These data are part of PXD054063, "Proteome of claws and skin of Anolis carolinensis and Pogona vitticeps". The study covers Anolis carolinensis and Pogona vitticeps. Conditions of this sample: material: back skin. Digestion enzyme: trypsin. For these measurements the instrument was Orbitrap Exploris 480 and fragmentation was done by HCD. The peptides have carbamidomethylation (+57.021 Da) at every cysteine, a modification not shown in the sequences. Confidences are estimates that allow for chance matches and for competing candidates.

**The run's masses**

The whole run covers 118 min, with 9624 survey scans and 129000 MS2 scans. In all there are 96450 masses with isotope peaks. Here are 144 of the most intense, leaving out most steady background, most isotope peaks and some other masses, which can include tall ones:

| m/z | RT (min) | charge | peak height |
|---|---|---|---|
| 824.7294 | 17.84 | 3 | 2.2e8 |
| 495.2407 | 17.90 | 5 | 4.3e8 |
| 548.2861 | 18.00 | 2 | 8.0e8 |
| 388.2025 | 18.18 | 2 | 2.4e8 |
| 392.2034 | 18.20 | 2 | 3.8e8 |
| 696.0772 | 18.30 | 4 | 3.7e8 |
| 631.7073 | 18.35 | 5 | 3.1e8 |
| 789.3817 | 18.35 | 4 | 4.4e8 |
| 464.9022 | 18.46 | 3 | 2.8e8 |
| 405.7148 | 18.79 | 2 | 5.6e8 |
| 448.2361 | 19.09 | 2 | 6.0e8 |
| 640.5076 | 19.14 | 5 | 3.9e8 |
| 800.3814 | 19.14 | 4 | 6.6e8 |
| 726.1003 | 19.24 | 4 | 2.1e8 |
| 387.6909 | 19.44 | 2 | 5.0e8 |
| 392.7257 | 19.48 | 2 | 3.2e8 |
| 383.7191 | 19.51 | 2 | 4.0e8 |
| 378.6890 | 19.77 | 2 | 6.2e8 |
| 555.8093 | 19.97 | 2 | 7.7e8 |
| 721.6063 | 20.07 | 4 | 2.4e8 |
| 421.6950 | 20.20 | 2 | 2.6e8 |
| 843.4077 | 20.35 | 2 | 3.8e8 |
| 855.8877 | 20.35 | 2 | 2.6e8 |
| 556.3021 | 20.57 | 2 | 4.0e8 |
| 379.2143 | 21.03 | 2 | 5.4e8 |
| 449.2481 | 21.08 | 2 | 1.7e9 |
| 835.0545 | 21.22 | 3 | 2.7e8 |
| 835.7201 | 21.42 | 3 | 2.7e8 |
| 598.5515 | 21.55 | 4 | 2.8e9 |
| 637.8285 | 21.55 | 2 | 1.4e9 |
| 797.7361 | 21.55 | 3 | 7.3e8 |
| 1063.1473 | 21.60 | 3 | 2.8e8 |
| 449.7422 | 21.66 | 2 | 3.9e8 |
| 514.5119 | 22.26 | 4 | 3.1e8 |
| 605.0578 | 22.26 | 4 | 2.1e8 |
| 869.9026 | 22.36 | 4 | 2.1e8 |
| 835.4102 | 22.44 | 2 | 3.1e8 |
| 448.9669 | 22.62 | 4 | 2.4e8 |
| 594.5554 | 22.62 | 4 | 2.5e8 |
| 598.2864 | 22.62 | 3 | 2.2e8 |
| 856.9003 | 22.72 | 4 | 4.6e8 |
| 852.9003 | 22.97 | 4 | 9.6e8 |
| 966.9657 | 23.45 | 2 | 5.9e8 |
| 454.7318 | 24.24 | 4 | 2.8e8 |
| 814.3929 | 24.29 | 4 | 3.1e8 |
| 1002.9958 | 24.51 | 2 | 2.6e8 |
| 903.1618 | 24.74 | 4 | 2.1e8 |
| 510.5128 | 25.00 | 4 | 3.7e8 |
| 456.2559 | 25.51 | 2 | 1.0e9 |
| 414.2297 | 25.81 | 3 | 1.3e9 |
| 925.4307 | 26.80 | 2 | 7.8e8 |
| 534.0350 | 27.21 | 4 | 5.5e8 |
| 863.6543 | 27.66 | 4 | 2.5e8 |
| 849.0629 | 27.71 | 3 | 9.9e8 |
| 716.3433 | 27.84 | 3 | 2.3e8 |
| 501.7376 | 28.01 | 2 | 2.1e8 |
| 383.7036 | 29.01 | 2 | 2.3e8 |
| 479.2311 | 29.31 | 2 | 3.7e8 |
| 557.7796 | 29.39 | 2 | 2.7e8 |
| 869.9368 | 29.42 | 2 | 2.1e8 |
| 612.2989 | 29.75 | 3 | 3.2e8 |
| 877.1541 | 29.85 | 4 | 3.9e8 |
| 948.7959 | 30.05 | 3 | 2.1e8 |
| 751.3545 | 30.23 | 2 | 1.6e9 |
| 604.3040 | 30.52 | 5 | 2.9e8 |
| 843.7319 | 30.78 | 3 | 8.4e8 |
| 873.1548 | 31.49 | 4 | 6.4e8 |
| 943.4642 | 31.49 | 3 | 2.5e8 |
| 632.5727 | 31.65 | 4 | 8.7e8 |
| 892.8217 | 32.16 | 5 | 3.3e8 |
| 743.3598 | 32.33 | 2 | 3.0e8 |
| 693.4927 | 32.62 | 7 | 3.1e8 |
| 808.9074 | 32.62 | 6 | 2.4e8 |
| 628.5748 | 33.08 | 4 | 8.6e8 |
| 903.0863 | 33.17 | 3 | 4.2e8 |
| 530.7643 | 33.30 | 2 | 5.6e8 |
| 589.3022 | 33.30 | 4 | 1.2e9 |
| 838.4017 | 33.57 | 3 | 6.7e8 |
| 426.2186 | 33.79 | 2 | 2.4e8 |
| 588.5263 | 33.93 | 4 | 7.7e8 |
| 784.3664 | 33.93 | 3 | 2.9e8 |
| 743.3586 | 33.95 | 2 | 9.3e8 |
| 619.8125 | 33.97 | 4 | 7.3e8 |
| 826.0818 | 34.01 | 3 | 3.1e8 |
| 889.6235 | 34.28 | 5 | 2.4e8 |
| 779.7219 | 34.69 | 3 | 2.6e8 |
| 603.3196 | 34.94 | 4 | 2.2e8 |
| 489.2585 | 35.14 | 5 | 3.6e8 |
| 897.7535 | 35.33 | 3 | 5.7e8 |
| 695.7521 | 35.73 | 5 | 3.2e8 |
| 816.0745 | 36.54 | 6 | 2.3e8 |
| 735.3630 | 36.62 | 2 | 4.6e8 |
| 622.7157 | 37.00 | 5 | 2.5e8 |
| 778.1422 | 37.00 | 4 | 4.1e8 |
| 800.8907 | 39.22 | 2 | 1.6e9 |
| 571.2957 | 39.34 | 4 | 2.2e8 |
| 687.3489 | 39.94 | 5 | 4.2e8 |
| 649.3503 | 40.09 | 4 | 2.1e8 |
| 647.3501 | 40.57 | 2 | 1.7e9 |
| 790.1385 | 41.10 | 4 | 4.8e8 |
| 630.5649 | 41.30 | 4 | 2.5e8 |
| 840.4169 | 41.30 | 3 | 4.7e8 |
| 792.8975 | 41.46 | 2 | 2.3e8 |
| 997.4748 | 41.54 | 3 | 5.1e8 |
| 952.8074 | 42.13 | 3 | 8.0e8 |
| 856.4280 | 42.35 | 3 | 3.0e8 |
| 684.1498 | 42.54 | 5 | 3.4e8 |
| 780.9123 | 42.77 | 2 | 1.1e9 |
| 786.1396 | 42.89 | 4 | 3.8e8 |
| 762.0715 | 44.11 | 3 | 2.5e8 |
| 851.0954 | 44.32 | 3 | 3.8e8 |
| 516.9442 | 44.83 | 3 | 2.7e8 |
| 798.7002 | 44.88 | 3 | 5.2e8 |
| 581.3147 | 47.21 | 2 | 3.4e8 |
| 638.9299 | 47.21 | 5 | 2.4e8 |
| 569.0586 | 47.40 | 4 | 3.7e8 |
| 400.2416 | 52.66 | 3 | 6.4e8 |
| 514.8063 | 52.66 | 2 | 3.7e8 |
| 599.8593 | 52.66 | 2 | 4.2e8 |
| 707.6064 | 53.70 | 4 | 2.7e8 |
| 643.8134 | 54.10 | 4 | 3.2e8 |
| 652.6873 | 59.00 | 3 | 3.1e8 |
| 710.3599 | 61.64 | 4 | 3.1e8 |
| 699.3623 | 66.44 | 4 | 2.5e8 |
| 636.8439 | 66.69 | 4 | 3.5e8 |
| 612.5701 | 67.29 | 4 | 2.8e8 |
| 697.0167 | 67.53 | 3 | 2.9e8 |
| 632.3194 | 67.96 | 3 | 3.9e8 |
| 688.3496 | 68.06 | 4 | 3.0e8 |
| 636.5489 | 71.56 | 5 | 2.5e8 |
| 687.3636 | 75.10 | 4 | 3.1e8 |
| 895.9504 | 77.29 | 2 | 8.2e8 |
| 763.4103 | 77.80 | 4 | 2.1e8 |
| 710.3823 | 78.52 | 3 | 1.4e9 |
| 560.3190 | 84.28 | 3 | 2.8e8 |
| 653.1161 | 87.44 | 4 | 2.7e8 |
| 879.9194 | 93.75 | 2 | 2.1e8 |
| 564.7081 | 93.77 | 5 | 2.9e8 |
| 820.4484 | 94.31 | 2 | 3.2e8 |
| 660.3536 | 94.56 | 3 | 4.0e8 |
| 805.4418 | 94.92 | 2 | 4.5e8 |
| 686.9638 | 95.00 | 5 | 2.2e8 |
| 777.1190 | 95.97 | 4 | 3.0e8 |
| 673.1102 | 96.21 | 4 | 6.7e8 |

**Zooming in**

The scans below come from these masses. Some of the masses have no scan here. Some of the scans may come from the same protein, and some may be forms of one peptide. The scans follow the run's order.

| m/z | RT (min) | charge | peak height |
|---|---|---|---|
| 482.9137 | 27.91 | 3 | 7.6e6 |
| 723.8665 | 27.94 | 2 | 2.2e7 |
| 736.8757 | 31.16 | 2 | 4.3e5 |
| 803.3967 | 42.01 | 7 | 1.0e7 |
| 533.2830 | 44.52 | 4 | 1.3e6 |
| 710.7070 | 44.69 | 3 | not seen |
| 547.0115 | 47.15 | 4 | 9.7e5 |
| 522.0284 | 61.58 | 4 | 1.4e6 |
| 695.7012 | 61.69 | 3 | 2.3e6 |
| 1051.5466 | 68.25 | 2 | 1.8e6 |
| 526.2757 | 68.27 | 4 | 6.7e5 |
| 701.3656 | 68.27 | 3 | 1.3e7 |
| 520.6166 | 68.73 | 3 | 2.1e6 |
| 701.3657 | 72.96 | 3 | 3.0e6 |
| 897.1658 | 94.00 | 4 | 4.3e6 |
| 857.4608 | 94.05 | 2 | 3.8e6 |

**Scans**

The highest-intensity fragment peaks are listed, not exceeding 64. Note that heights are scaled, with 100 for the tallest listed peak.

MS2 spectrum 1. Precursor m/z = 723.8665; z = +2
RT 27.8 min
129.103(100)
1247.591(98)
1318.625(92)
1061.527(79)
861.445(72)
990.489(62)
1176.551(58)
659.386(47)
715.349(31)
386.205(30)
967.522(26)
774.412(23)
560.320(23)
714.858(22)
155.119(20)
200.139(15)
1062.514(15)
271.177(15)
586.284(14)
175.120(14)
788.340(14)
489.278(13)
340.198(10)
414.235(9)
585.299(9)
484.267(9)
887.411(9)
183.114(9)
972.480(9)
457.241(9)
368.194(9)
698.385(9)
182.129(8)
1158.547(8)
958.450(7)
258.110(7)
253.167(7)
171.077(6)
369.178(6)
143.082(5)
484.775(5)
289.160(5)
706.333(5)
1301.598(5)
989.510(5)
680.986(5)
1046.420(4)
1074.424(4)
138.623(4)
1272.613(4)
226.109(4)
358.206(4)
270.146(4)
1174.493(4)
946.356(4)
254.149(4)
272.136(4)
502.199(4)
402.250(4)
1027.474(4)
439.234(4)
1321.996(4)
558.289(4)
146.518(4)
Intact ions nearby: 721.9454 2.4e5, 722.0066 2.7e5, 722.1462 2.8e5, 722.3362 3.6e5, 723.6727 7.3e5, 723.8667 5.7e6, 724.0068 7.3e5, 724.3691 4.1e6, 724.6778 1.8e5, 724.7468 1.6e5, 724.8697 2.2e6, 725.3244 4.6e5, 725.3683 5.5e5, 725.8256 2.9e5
First choice: KAADAESDVASLNR
Confidence in the match: very strong, 99%
From: Tropomyosin alpha-1 chain isoform X22 (TPM1, A0ABM5EYB5)
Peak assignments: 143.082 is internal-AA, 175.120 is y1, 182.129 is b2-H2O, 183.114 is b2-NH3, 200.139 is b2, 253.167 is b3-H2O, 254.149 is b3-NH3, 258.110 is internal-AAD, 271.177 is b3, 272.136 is y2-NH3, 289.160 is y2, 368.194 is b4-H2O, 369.178 is b4-NH3, 386.205 is b4, 402.250 is y3, 439.234 is b5-H2O, 457.241 is b5, 489.278 is y4, 558.289 is a6, 560.320 is y5, 586.284 is b6, 659.386 is y6, 714.858 is precursor-H2O++, 715.349 is precursor-NH3++, 774.412 is y7, 788.340 is b8, 861.445 is y8, 887.411 is b9, 958.450 is b10, 972.480 is y9-H2O, 990.489 is y9, 1027.474 is b11-H2O, 1061.527 is y10, 1176.551 is y11, 1247.591 is y12, 1272.613 is b13, 1301.598 is y13-NH3, 1318.625 is y13

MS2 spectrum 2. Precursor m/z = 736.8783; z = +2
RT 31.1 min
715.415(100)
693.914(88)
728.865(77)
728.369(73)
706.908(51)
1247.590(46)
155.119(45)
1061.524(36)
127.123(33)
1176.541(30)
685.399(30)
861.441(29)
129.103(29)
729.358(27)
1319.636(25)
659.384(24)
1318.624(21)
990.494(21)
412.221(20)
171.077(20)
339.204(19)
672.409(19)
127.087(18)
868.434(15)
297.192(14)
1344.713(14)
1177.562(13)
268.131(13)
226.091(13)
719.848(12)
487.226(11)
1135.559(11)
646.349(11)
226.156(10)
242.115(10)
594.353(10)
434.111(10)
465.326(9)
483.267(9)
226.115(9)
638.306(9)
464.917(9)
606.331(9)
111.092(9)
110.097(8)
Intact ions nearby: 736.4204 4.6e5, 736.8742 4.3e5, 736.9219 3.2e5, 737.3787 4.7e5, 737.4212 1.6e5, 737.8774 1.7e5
Against scan 1, this peptide measures about 26.02 Da heavier. Recurring here: scan 1's y6, y8, y9, y10, y11, y12 and y13. Shifted by that mass: that scan's b2 to 226.156, b4 to 412.221.
First choice: (+26)-KAADAESDVASLNR
Confidence in the match: moderate, 80%
Other possibilities: none of these (very weak, 20%)
From: Tropomyosin alpha-1 chain isoform X22 (TPM1, A0ABM5EYB5), if the peptide is right
Peak assignments: 127.123 is a1, 155.119 is b1, 226.156 is b2, 297.192 is b3, 412.221 is b4, 487.226 is y9-NH3++, 659.384 is y6, 728.369 is precursor-NH3++, 728.865 is precursor-NH3++ isotope, 861.441 is y8, 990.494 is y9, 1061.524 is y10, 1176.541 is y11, 1247.590 is y12, 1318.624 is y13, 1319.636 is y13 isotope

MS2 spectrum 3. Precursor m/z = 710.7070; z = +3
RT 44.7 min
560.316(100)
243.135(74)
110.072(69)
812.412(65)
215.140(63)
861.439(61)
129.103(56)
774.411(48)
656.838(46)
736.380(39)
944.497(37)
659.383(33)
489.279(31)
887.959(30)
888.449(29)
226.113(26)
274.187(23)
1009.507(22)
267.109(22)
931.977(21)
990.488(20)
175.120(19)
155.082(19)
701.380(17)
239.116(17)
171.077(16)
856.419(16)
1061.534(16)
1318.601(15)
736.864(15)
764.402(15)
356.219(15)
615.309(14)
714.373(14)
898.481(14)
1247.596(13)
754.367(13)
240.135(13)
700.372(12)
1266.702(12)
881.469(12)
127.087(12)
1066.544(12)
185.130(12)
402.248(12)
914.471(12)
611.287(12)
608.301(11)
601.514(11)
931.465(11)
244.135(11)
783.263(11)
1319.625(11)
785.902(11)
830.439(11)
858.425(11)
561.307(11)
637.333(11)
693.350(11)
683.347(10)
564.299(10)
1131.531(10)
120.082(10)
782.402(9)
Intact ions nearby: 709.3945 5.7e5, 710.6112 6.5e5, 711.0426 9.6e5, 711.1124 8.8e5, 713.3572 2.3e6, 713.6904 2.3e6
Compared with scan 1, the neutral mass is about 683.38 Da heavier. Shared peaks include scan 1's y4, y5, y6, y7, y8, y9, y10 and y12.
First choice: LELAEKKAADAESDVASLNR
Confidence in the match: very strong, 99%
From: Tropomyosin alpha-1 chain isoform X22 (TPM1, A0ABM5EYB5)
Peak assignments: 175.120 is y1, 185.130 is internal-LA, 215.140 is a2, 243.135 is b2, 356.219 is b3, 402.248 is y3, 489.279 is y4, 560.316 is y5, 659.383 is y6, 736.380 is b14++, 774.411 is y7, 785.902 is b15++, 812.412 is b16-H2O++, 856.419 is b17-NH3++, 861.439 is y8, 887.959 is y17++, 944.497 is y18++, 990.488 is y9, 1061.534 is y10, 1247.596 is y12

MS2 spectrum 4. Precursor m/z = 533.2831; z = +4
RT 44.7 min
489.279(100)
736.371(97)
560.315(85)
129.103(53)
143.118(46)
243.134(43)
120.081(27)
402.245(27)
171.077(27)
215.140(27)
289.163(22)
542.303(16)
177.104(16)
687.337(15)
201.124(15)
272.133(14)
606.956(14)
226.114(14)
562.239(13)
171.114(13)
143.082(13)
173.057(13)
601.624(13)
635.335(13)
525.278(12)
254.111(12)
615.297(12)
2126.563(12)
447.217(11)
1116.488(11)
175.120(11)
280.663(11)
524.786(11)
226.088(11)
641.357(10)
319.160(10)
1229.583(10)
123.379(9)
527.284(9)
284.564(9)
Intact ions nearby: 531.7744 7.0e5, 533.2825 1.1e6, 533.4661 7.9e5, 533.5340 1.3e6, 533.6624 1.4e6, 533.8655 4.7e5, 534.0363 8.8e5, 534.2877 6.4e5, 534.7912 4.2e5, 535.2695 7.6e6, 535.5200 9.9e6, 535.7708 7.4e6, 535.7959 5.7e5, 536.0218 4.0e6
Same neutral mass as scan 3, in a different charge state and at about the same time. Recurring here: scan 3's b2, b14++, y1, y3, y4 and y5.
First choice: LELAEKKAADAESDVASLNR
Confidence in the match: strong, 90%
From: Tropomyosin alpha-1 chain isoform X22 (TPM1, A0ABM5EYB5)
Peak assignments: 143.082 is internal-AA, 143.118 is internal-VA-CO, 171.114 is internal-VA, 175.120 is y1, 201.124 is internal-SL, 215.140 is a2, 243.134 is b2, 272.133 is y2-NH3, 280.663 is y5++, 289.163 is y2, 402.245 is y3, 489.279 is y4, 542.303 is y5-H2O, 560.315 is y5, 615.297 is y12-H2O++, 635.335 is b12++, 736.371 is b14++, 1229.583 is y12-H2O

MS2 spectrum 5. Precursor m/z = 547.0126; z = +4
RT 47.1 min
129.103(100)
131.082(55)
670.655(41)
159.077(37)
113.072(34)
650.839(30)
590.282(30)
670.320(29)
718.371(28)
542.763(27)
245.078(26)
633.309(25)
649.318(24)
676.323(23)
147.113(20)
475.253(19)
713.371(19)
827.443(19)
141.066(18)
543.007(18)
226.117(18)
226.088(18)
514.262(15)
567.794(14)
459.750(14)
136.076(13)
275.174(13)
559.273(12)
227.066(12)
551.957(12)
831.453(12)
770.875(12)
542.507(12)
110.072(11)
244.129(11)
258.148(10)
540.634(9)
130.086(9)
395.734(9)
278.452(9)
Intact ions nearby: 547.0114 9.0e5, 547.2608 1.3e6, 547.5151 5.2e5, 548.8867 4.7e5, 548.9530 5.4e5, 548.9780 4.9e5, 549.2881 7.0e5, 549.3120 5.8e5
First choice: GTEDELDKYSESLKDAQEK
Confidence in the match: very strong, 99%
From: Tropomyosin alpha-1 chain isoform X22 (TPM1, A0ABM5EYB5)
Peak assignments: 129.103 is y1-H2O, 130.086 is y1-NH3, 131.082 is a2, 136.076 is Imm-Y, 141.066 is b2-H2O, 147.113 is y1, 159.077 is b2, 227.066 is internal-ED-H2O, 244.129 is internal-DK, 245.078 is internal-ED, 258.148 is y2-H2O, 459.750 is y8++, 475.253 is y4, 514.262 is y13+++, 542.507 is precursor-H2O++++, 542.763 is precursor-NH3++++, 551.957 is y14+++, 559.273 is y10-NH3++, 567.794 is y10++, 590.282 is y5, 633.309 is y16+++, 649.318 is y11++, 676.323 is y17+++, 713.371 is y12++, 718.371 is y6, 770.875 is y13++, 831.453 is y7

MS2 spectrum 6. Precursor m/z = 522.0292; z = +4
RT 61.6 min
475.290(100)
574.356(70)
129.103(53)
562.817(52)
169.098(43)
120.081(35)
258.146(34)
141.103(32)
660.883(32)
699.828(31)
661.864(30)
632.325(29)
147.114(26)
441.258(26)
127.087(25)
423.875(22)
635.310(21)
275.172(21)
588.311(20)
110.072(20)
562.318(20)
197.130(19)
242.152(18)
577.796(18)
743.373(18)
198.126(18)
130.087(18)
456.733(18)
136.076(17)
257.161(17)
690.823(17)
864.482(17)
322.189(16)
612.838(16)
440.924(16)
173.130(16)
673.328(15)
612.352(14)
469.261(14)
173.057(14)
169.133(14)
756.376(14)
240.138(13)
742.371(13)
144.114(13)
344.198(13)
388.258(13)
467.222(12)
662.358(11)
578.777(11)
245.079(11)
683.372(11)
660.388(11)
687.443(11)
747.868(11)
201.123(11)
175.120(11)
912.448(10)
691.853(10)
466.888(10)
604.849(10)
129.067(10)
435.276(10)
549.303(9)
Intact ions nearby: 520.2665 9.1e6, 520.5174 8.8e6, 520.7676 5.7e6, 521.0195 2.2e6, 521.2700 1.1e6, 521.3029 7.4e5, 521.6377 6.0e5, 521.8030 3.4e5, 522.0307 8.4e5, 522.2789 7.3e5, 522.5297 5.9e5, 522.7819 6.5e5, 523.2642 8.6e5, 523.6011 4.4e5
First choice: (+26)-AAEDRSKQLEDELVSLQK
Confidence in the match: strong, 85%
Other possibilities: none of these (very weak, 15%)
From: Tropomyosin alpha-1 chain isoform X22 (TPM1, A0ABM5EYB5)
Peak assignments: 129.103 is y1-H2O, 130.087 is y1-NH3, 141.103 is a2, 147.114 is y1, 169.098 is b2, 173.130 is internal-SL-CO, 201.123 is internal-SL, 242.152 is internal-QL, 245.079 is internal-ED, 257.161 is y2-H2O, 258.146 is y2-NH3, 275.172 is y2, 388.258 is y3, 423.875 is b11+++, 456.733 is b8++, 466.888 is b12+++, 467.222 is b12+++ isotope, 475.290 is y4, 574.356 is y5, 577.796 is b10++, 635.310 is b11++, 687.443 is y6, 690.823 is b12-H2O++, 699.828 is b12++, 747.868 is b13-NH3++, 756.376 is b13++, 912.448 is b8

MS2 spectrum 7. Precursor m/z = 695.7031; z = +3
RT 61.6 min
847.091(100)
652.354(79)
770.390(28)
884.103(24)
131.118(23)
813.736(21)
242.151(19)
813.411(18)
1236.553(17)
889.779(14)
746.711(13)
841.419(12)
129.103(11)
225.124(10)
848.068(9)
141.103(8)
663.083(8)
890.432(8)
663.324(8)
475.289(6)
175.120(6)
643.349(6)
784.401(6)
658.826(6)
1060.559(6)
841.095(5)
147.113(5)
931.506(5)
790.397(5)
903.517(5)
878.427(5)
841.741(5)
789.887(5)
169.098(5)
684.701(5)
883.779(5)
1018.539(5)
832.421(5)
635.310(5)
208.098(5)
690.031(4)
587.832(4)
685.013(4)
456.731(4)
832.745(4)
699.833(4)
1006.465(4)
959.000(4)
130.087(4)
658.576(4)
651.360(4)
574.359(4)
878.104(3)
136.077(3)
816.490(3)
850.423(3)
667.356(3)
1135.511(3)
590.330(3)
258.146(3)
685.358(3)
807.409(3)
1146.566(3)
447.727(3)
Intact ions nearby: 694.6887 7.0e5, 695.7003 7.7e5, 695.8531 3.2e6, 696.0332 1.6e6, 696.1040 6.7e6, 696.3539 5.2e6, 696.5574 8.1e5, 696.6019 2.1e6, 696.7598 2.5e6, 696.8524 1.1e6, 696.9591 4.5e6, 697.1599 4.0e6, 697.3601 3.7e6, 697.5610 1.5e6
First choice: (+26)-AAEDRSKQLEDELVSLQK
Confidence in the match: very weak, 35%
Other possibilities: none of these (moderate, 65%)
From: Tropomyosin alpha-1 chain isoform X22 (TPM1, A0ABM5EYB5), if the peptide is right
Peak assignments: 129.103 is y1-H2O, 130.087 is y1-NH3, 141.103 is a2, 147.113 is y1, 169.098 is b2, 258.146 is y2-NH3, 447.727 is b8-H2O++, 456.731 is b8++, 475.289 is y4, 574.359 is y5, 635.310 is b11++, 651.360 is y11++, 690.031 is precursor-NH3+++, 699.833 is b12++, 784.401 is b7, 816.490 is y7, 931.506 is y8, 959.000 is y16++, 1060.559 is y9

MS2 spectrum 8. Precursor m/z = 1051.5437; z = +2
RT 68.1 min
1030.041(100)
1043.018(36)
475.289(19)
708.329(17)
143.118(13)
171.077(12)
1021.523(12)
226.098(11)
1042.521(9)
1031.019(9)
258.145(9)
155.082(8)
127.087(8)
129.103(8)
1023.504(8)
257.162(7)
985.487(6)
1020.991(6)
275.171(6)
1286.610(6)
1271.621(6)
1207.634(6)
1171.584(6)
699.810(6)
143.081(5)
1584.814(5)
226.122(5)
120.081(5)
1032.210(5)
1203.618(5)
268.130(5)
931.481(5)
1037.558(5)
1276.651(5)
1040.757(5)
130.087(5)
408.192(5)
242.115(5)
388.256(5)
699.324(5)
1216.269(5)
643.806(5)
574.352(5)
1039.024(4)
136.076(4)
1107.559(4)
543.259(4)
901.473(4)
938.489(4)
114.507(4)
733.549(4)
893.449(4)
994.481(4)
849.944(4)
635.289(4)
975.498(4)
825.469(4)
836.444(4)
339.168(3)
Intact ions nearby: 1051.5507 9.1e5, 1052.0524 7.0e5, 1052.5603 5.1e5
Relative to scan 6, this peptide measures about 16.99 Da heavier. The peaks in common include scan 6's y2, y3, y4 and y5. Moved by the same mass, divided by the ion's charge: scan 6's b11++ to 643.806, b12++ to 708.329.
First choice: AAEDRSK(carb)QLEDELVSLQK
Confidence in the match: weak, 50%
Other possibilities: none of these (weak, 50%)
From: Tropomyosin alpha-1 chain isoform X22 (TPM1, A0ABM5EYB5), if the peptide is right
Peak assignments: 129.103 is y1-H2O, 130.087 is y1-NH3, 143.081 is b2, 257.162 is y2-H2O, 258.145 is y2-NH3, 275.171 is y2, 388.256 is y3, 475.289 is y4, 543.259 is b5, 574.352 is y5, 635.289 is b11-NH3++, 643.806 is b11++, 699.324 is b12-H2O++, 699.810 is b12-NH3++, 708.329 is b12++, 849.944 is y14-NH3++, 1042.521 is b9, 1043.018 is precursor-NH3++, 1171.584 is b10, 1286.610 is b11

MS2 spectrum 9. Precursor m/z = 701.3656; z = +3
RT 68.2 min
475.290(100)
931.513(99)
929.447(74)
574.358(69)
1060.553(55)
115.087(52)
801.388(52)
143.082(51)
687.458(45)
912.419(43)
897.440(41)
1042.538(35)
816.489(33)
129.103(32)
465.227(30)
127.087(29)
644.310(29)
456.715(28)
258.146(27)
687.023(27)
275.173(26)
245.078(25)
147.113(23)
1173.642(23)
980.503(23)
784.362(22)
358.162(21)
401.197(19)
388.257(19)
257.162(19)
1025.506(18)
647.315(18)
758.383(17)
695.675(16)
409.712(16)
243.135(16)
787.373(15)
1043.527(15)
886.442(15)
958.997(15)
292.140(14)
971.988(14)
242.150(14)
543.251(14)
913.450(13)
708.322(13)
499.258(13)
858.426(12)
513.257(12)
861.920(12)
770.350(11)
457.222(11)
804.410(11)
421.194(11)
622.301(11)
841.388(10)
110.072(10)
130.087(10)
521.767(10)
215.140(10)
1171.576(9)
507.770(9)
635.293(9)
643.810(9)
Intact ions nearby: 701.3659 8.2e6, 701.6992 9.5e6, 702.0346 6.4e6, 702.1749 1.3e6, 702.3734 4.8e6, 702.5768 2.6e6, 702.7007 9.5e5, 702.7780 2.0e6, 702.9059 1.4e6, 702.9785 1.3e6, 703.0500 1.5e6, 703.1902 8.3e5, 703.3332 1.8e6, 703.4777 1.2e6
Compared with scan 6, the neutral mass is about 16.99 Da heavier. Shared peaks include scan 6's y1, y2, y3, y4 and y5. Moved by the same mass, divided by the ion's charge: that scan's b8 to 929.447, b8++ to 465.227, b11++ to 643.810, b12++ to 708.322.
First choice: AAEDRSK(carb)QLEDELVSLQK
Confidence in the match: strong, 90%
From: Tropomyosin alpha-1 chain isoform X22 (TPM1, A0ABM5EYB5)
Peak assignments: 115.087 is a2, 129.103 is y1-H2O, 130.087 is y1-NH3, 143.082 is b2, 147.113 is y1, 215.140 is internal-LE-CO, 242.150 is internal-QL, 243.135 is internal-LE, 245.078 is internal-ED, 257.162 is y2-H2O, 258.146 is y2-NH3, 275.173 is y2, 358.162 is internal-LED, 388.257 is y3, 401.197 is b7++, 456.715 is b8-NH3++, 465.227 is b8++, 475.290 is y4, 513.257 is b9-NH3++, 521.767 is b9++, 543.251 is b5, 574.358 is y5, 635.293 is b11-NH3++, 643.810 is b11++, 708.322 is b12++, 784.362 is b7-NH3, 801.388 is b7, 816.489 is y7, 912.419 is b8-NH3, 929.447 is b8, 931.513 is y8, 971.988 is y16-NH3++, 980.503 is y16++, 1025.506 is b9-NH3, 1042.538 is b9, 1043.527 is y9-NH3, 1060.553 is y9, 1171.576 is b10, 1173.642 is y10

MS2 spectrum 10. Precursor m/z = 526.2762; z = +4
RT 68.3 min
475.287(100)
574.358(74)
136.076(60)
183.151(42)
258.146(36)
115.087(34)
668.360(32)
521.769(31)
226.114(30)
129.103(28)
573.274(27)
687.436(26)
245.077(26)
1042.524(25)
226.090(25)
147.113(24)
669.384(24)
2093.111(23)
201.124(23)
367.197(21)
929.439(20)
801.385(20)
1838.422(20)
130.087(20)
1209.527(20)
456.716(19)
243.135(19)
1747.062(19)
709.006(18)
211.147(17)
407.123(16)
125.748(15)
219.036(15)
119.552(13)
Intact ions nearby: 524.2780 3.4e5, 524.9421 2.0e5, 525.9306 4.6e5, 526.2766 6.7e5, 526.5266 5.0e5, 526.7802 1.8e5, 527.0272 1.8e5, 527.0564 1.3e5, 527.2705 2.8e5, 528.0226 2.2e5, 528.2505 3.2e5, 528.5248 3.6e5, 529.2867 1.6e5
First choice: (carb)-AAEDRSKQLEDELVSLQK
Confidence in the match: very weak, 20%
Other possibilities: AAEDRSK(carb)QLEDELVSLQK (very weak, 20%); none of these (weak, 60%)
The site of the modification is ambiguous.
From: Tropomyosin alpha-1 chain isoform X22 (TPM1, A0ABM5EYB5), if the peptide is right
Peak assignments for the first candidate: 129.103 is y1-H2O, 130.087 is y1-NH3, 147.113 is y1, 201.124 is internal-SL, 243.135 is internal-LE, 245.077 is internal-ED, 258.146 is y2-NH3, 456.716 is b8-NH3++, 475.287 is y4, 521.769 is b9++, 574.358 is y5, 687.436 is y6, 801.385 is b7, 929.439 is b8, 1042.524 is b9

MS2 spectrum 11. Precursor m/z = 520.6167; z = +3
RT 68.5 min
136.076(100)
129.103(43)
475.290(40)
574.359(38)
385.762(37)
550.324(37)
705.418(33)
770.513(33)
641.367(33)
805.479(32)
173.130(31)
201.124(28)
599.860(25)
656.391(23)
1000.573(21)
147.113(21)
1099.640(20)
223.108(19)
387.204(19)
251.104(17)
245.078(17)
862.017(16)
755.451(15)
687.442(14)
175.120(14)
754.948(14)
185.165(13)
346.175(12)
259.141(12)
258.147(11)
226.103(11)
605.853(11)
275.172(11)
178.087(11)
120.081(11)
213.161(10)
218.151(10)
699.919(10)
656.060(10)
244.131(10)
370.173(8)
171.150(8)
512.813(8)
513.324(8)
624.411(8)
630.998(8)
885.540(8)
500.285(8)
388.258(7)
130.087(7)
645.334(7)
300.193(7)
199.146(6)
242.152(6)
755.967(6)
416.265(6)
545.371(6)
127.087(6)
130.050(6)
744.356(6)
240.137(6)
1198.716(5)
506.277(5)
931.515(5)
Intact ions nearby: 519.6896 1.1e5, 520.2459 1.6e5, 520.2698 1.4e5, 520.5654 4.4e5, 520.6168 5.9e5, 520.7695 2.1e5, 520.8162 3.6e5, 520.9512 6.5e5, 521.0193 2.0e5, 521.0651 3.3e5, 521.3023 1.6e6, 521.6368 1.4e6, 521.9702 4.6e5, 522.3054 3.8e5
Compared with scan 9, this peptide measures about 542.25 Da lighter. Shared peaks include that scan's y1, y2, y3, y4, y5 and y8. Shifted by that mass: scan 9's b7 to 259.141 (b2 here), b8 to 387.204 (b3 here), b9 to 500.285 (b4 here).
First choice: SK(carb)QLEDELVSLQK
Confidence in the match: moderate, 80%
Other possibilities: (carb)-SKQLEDELVSLQK (very weak, 10%)
The site of the modification is ambiguous.
From: Tropomyosin alpha-1 chain isoform X22 (TPM1, A0ABM5EYB5)
Peak assignments for the first candidate: 129.103 is y1-H2O, 130.087 is y1-NH3, 147.113 is y1, 258.147 is y2-NH3, 259.141 is b2, 275.172 is y2, 370.173 is b3-NH3, 387.204 is b3, 388.258 is y3, 475.290 is y4, 500.285 is b4, 574.359 is y5, 687.442 is y6, 744.356 is b6, 931.515 is y8

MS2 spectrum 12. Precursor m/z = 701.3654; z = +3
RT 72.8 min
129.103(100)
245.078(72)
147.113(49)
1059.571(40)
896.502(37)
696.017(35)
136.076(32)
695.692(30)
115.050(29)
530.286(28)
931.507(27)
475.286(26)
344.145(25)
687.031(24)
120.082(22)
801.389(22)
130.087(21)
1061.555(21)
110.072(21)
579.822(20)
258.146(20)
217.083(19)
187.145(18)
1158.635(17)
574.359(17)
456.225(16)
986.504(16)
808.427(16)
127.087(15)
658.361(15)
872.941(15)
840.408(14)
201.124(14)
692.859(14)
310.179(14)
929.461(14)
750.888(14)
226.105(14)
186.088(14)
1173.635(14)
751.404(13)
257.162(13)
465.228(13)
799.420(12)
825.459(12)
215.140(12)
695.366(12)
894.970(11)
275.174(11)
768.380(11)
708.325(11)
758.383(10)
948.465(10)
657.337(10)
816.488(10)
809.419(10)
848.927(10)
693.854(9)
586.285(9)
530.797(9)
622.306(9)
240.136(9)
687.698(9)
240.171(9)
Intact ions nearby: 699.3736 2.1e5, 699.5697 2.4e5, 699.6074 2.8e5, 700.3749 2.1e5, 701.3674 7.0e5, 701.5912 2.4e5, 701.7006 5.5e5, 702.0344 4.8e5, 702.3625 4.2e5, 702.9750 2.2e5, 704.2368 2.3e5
Same precursor as scan 9, but 5 min later. A modification may sit on another residue here, which would move the fragments between the two sites. Shared peaks include that scan's b12++, y1, y2, y4, y5, y7, y8 and y10.
First choice: (carb)-AAEDRSKQLEDELVSLQK
Confidence in the match: strong, 85%
Other possibilities: none of these (very weak, 15%)
From: Tropomyosin alpha-1 chain isoform X22 (TPM1, A0ABM5EYB5)
Peak assignments: 115.050 is b1, 129.103 is y1-H2O, 130.087 is y1-NH3, 147.113 is y1, 186.088 is b2, 257.162 is y2-H2O, 258.146 is y2-NH3, 275.174 is y2, 456.225 is b8-H2O++, 465.228 is b8++, 475.286 is y4, 574.359 is y5, 586.285 is b10++, 695.366 is precursor-H2O+++, 695.692 is precursor-NH3+++, 708.325 is b12++, 801.389 is b7, 816.488 is y7, 848.927 is b15-H2O++, 929.461 is b8, 931.507 is y8, 1173.635 is y10

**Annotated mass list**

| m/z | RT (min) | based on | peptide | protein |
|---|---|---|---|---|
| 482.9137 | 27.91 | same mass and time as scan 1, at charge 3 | KAADAESDVASLNR | TPM1 |
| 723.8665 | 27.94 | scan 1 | KAADAESDVASLNR | TPM1 |
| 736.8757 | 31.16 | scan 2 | (+26)-KAADAESDVASLNR (uncertain) | TPM1, if the peptide is right |
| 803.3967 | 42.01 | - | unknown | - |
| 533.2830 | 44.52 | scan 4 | LELAEKKAADAESDVASLNR | TPM1 |
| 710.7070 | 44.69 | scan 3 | LELAEKKAADAESDVASLNR | TPM1 |
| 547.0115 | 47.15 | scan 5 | GTEDELDKYSESLKDAQEK | TPM1 |
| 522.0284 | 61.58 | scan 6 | (+26)-AAEDRSKQLEDELVSLQK | TPM1 |
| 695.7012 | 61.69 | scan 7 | (+26)-AAEDRSKQLEDELVSLQK (only a guess) | TPM1, if the peptide is right |
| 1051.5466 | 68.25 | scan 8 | AAEDRSK(carb)QLEDELVSLQK (uncertain) | TPM1, if the peptide is right |
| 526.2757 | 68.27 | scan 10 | (carb)-AAEDRSKQLEDELVSLQK (only a guess) | TPM1, if the peptide is right |
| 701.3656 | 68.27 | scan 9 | AAEDRSK(carb)QLEDELVSLQK | TPM1 |
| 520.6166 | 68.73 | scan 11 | SK(carb)QLEDELVSLQK (site uncertain) | TPM1 |
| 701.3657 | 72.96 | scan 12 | (carb)-AAEDRSKQLEDELVSLQK | TPM1 |
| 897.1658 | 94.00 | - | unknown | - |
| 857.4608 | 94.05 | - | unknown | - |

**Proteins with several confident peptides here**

- Scans 1, 3, 4, 5, 6, 9, 11 and 12: 5 peptides of Tropomyosin alpha-1 chain isoform X22 (TPM1, A0ABM5EYB5). These scans cover residues 31-48 and 52-90 of its 334 residues. Scans 2, 7, 8 and 10 may belong here too.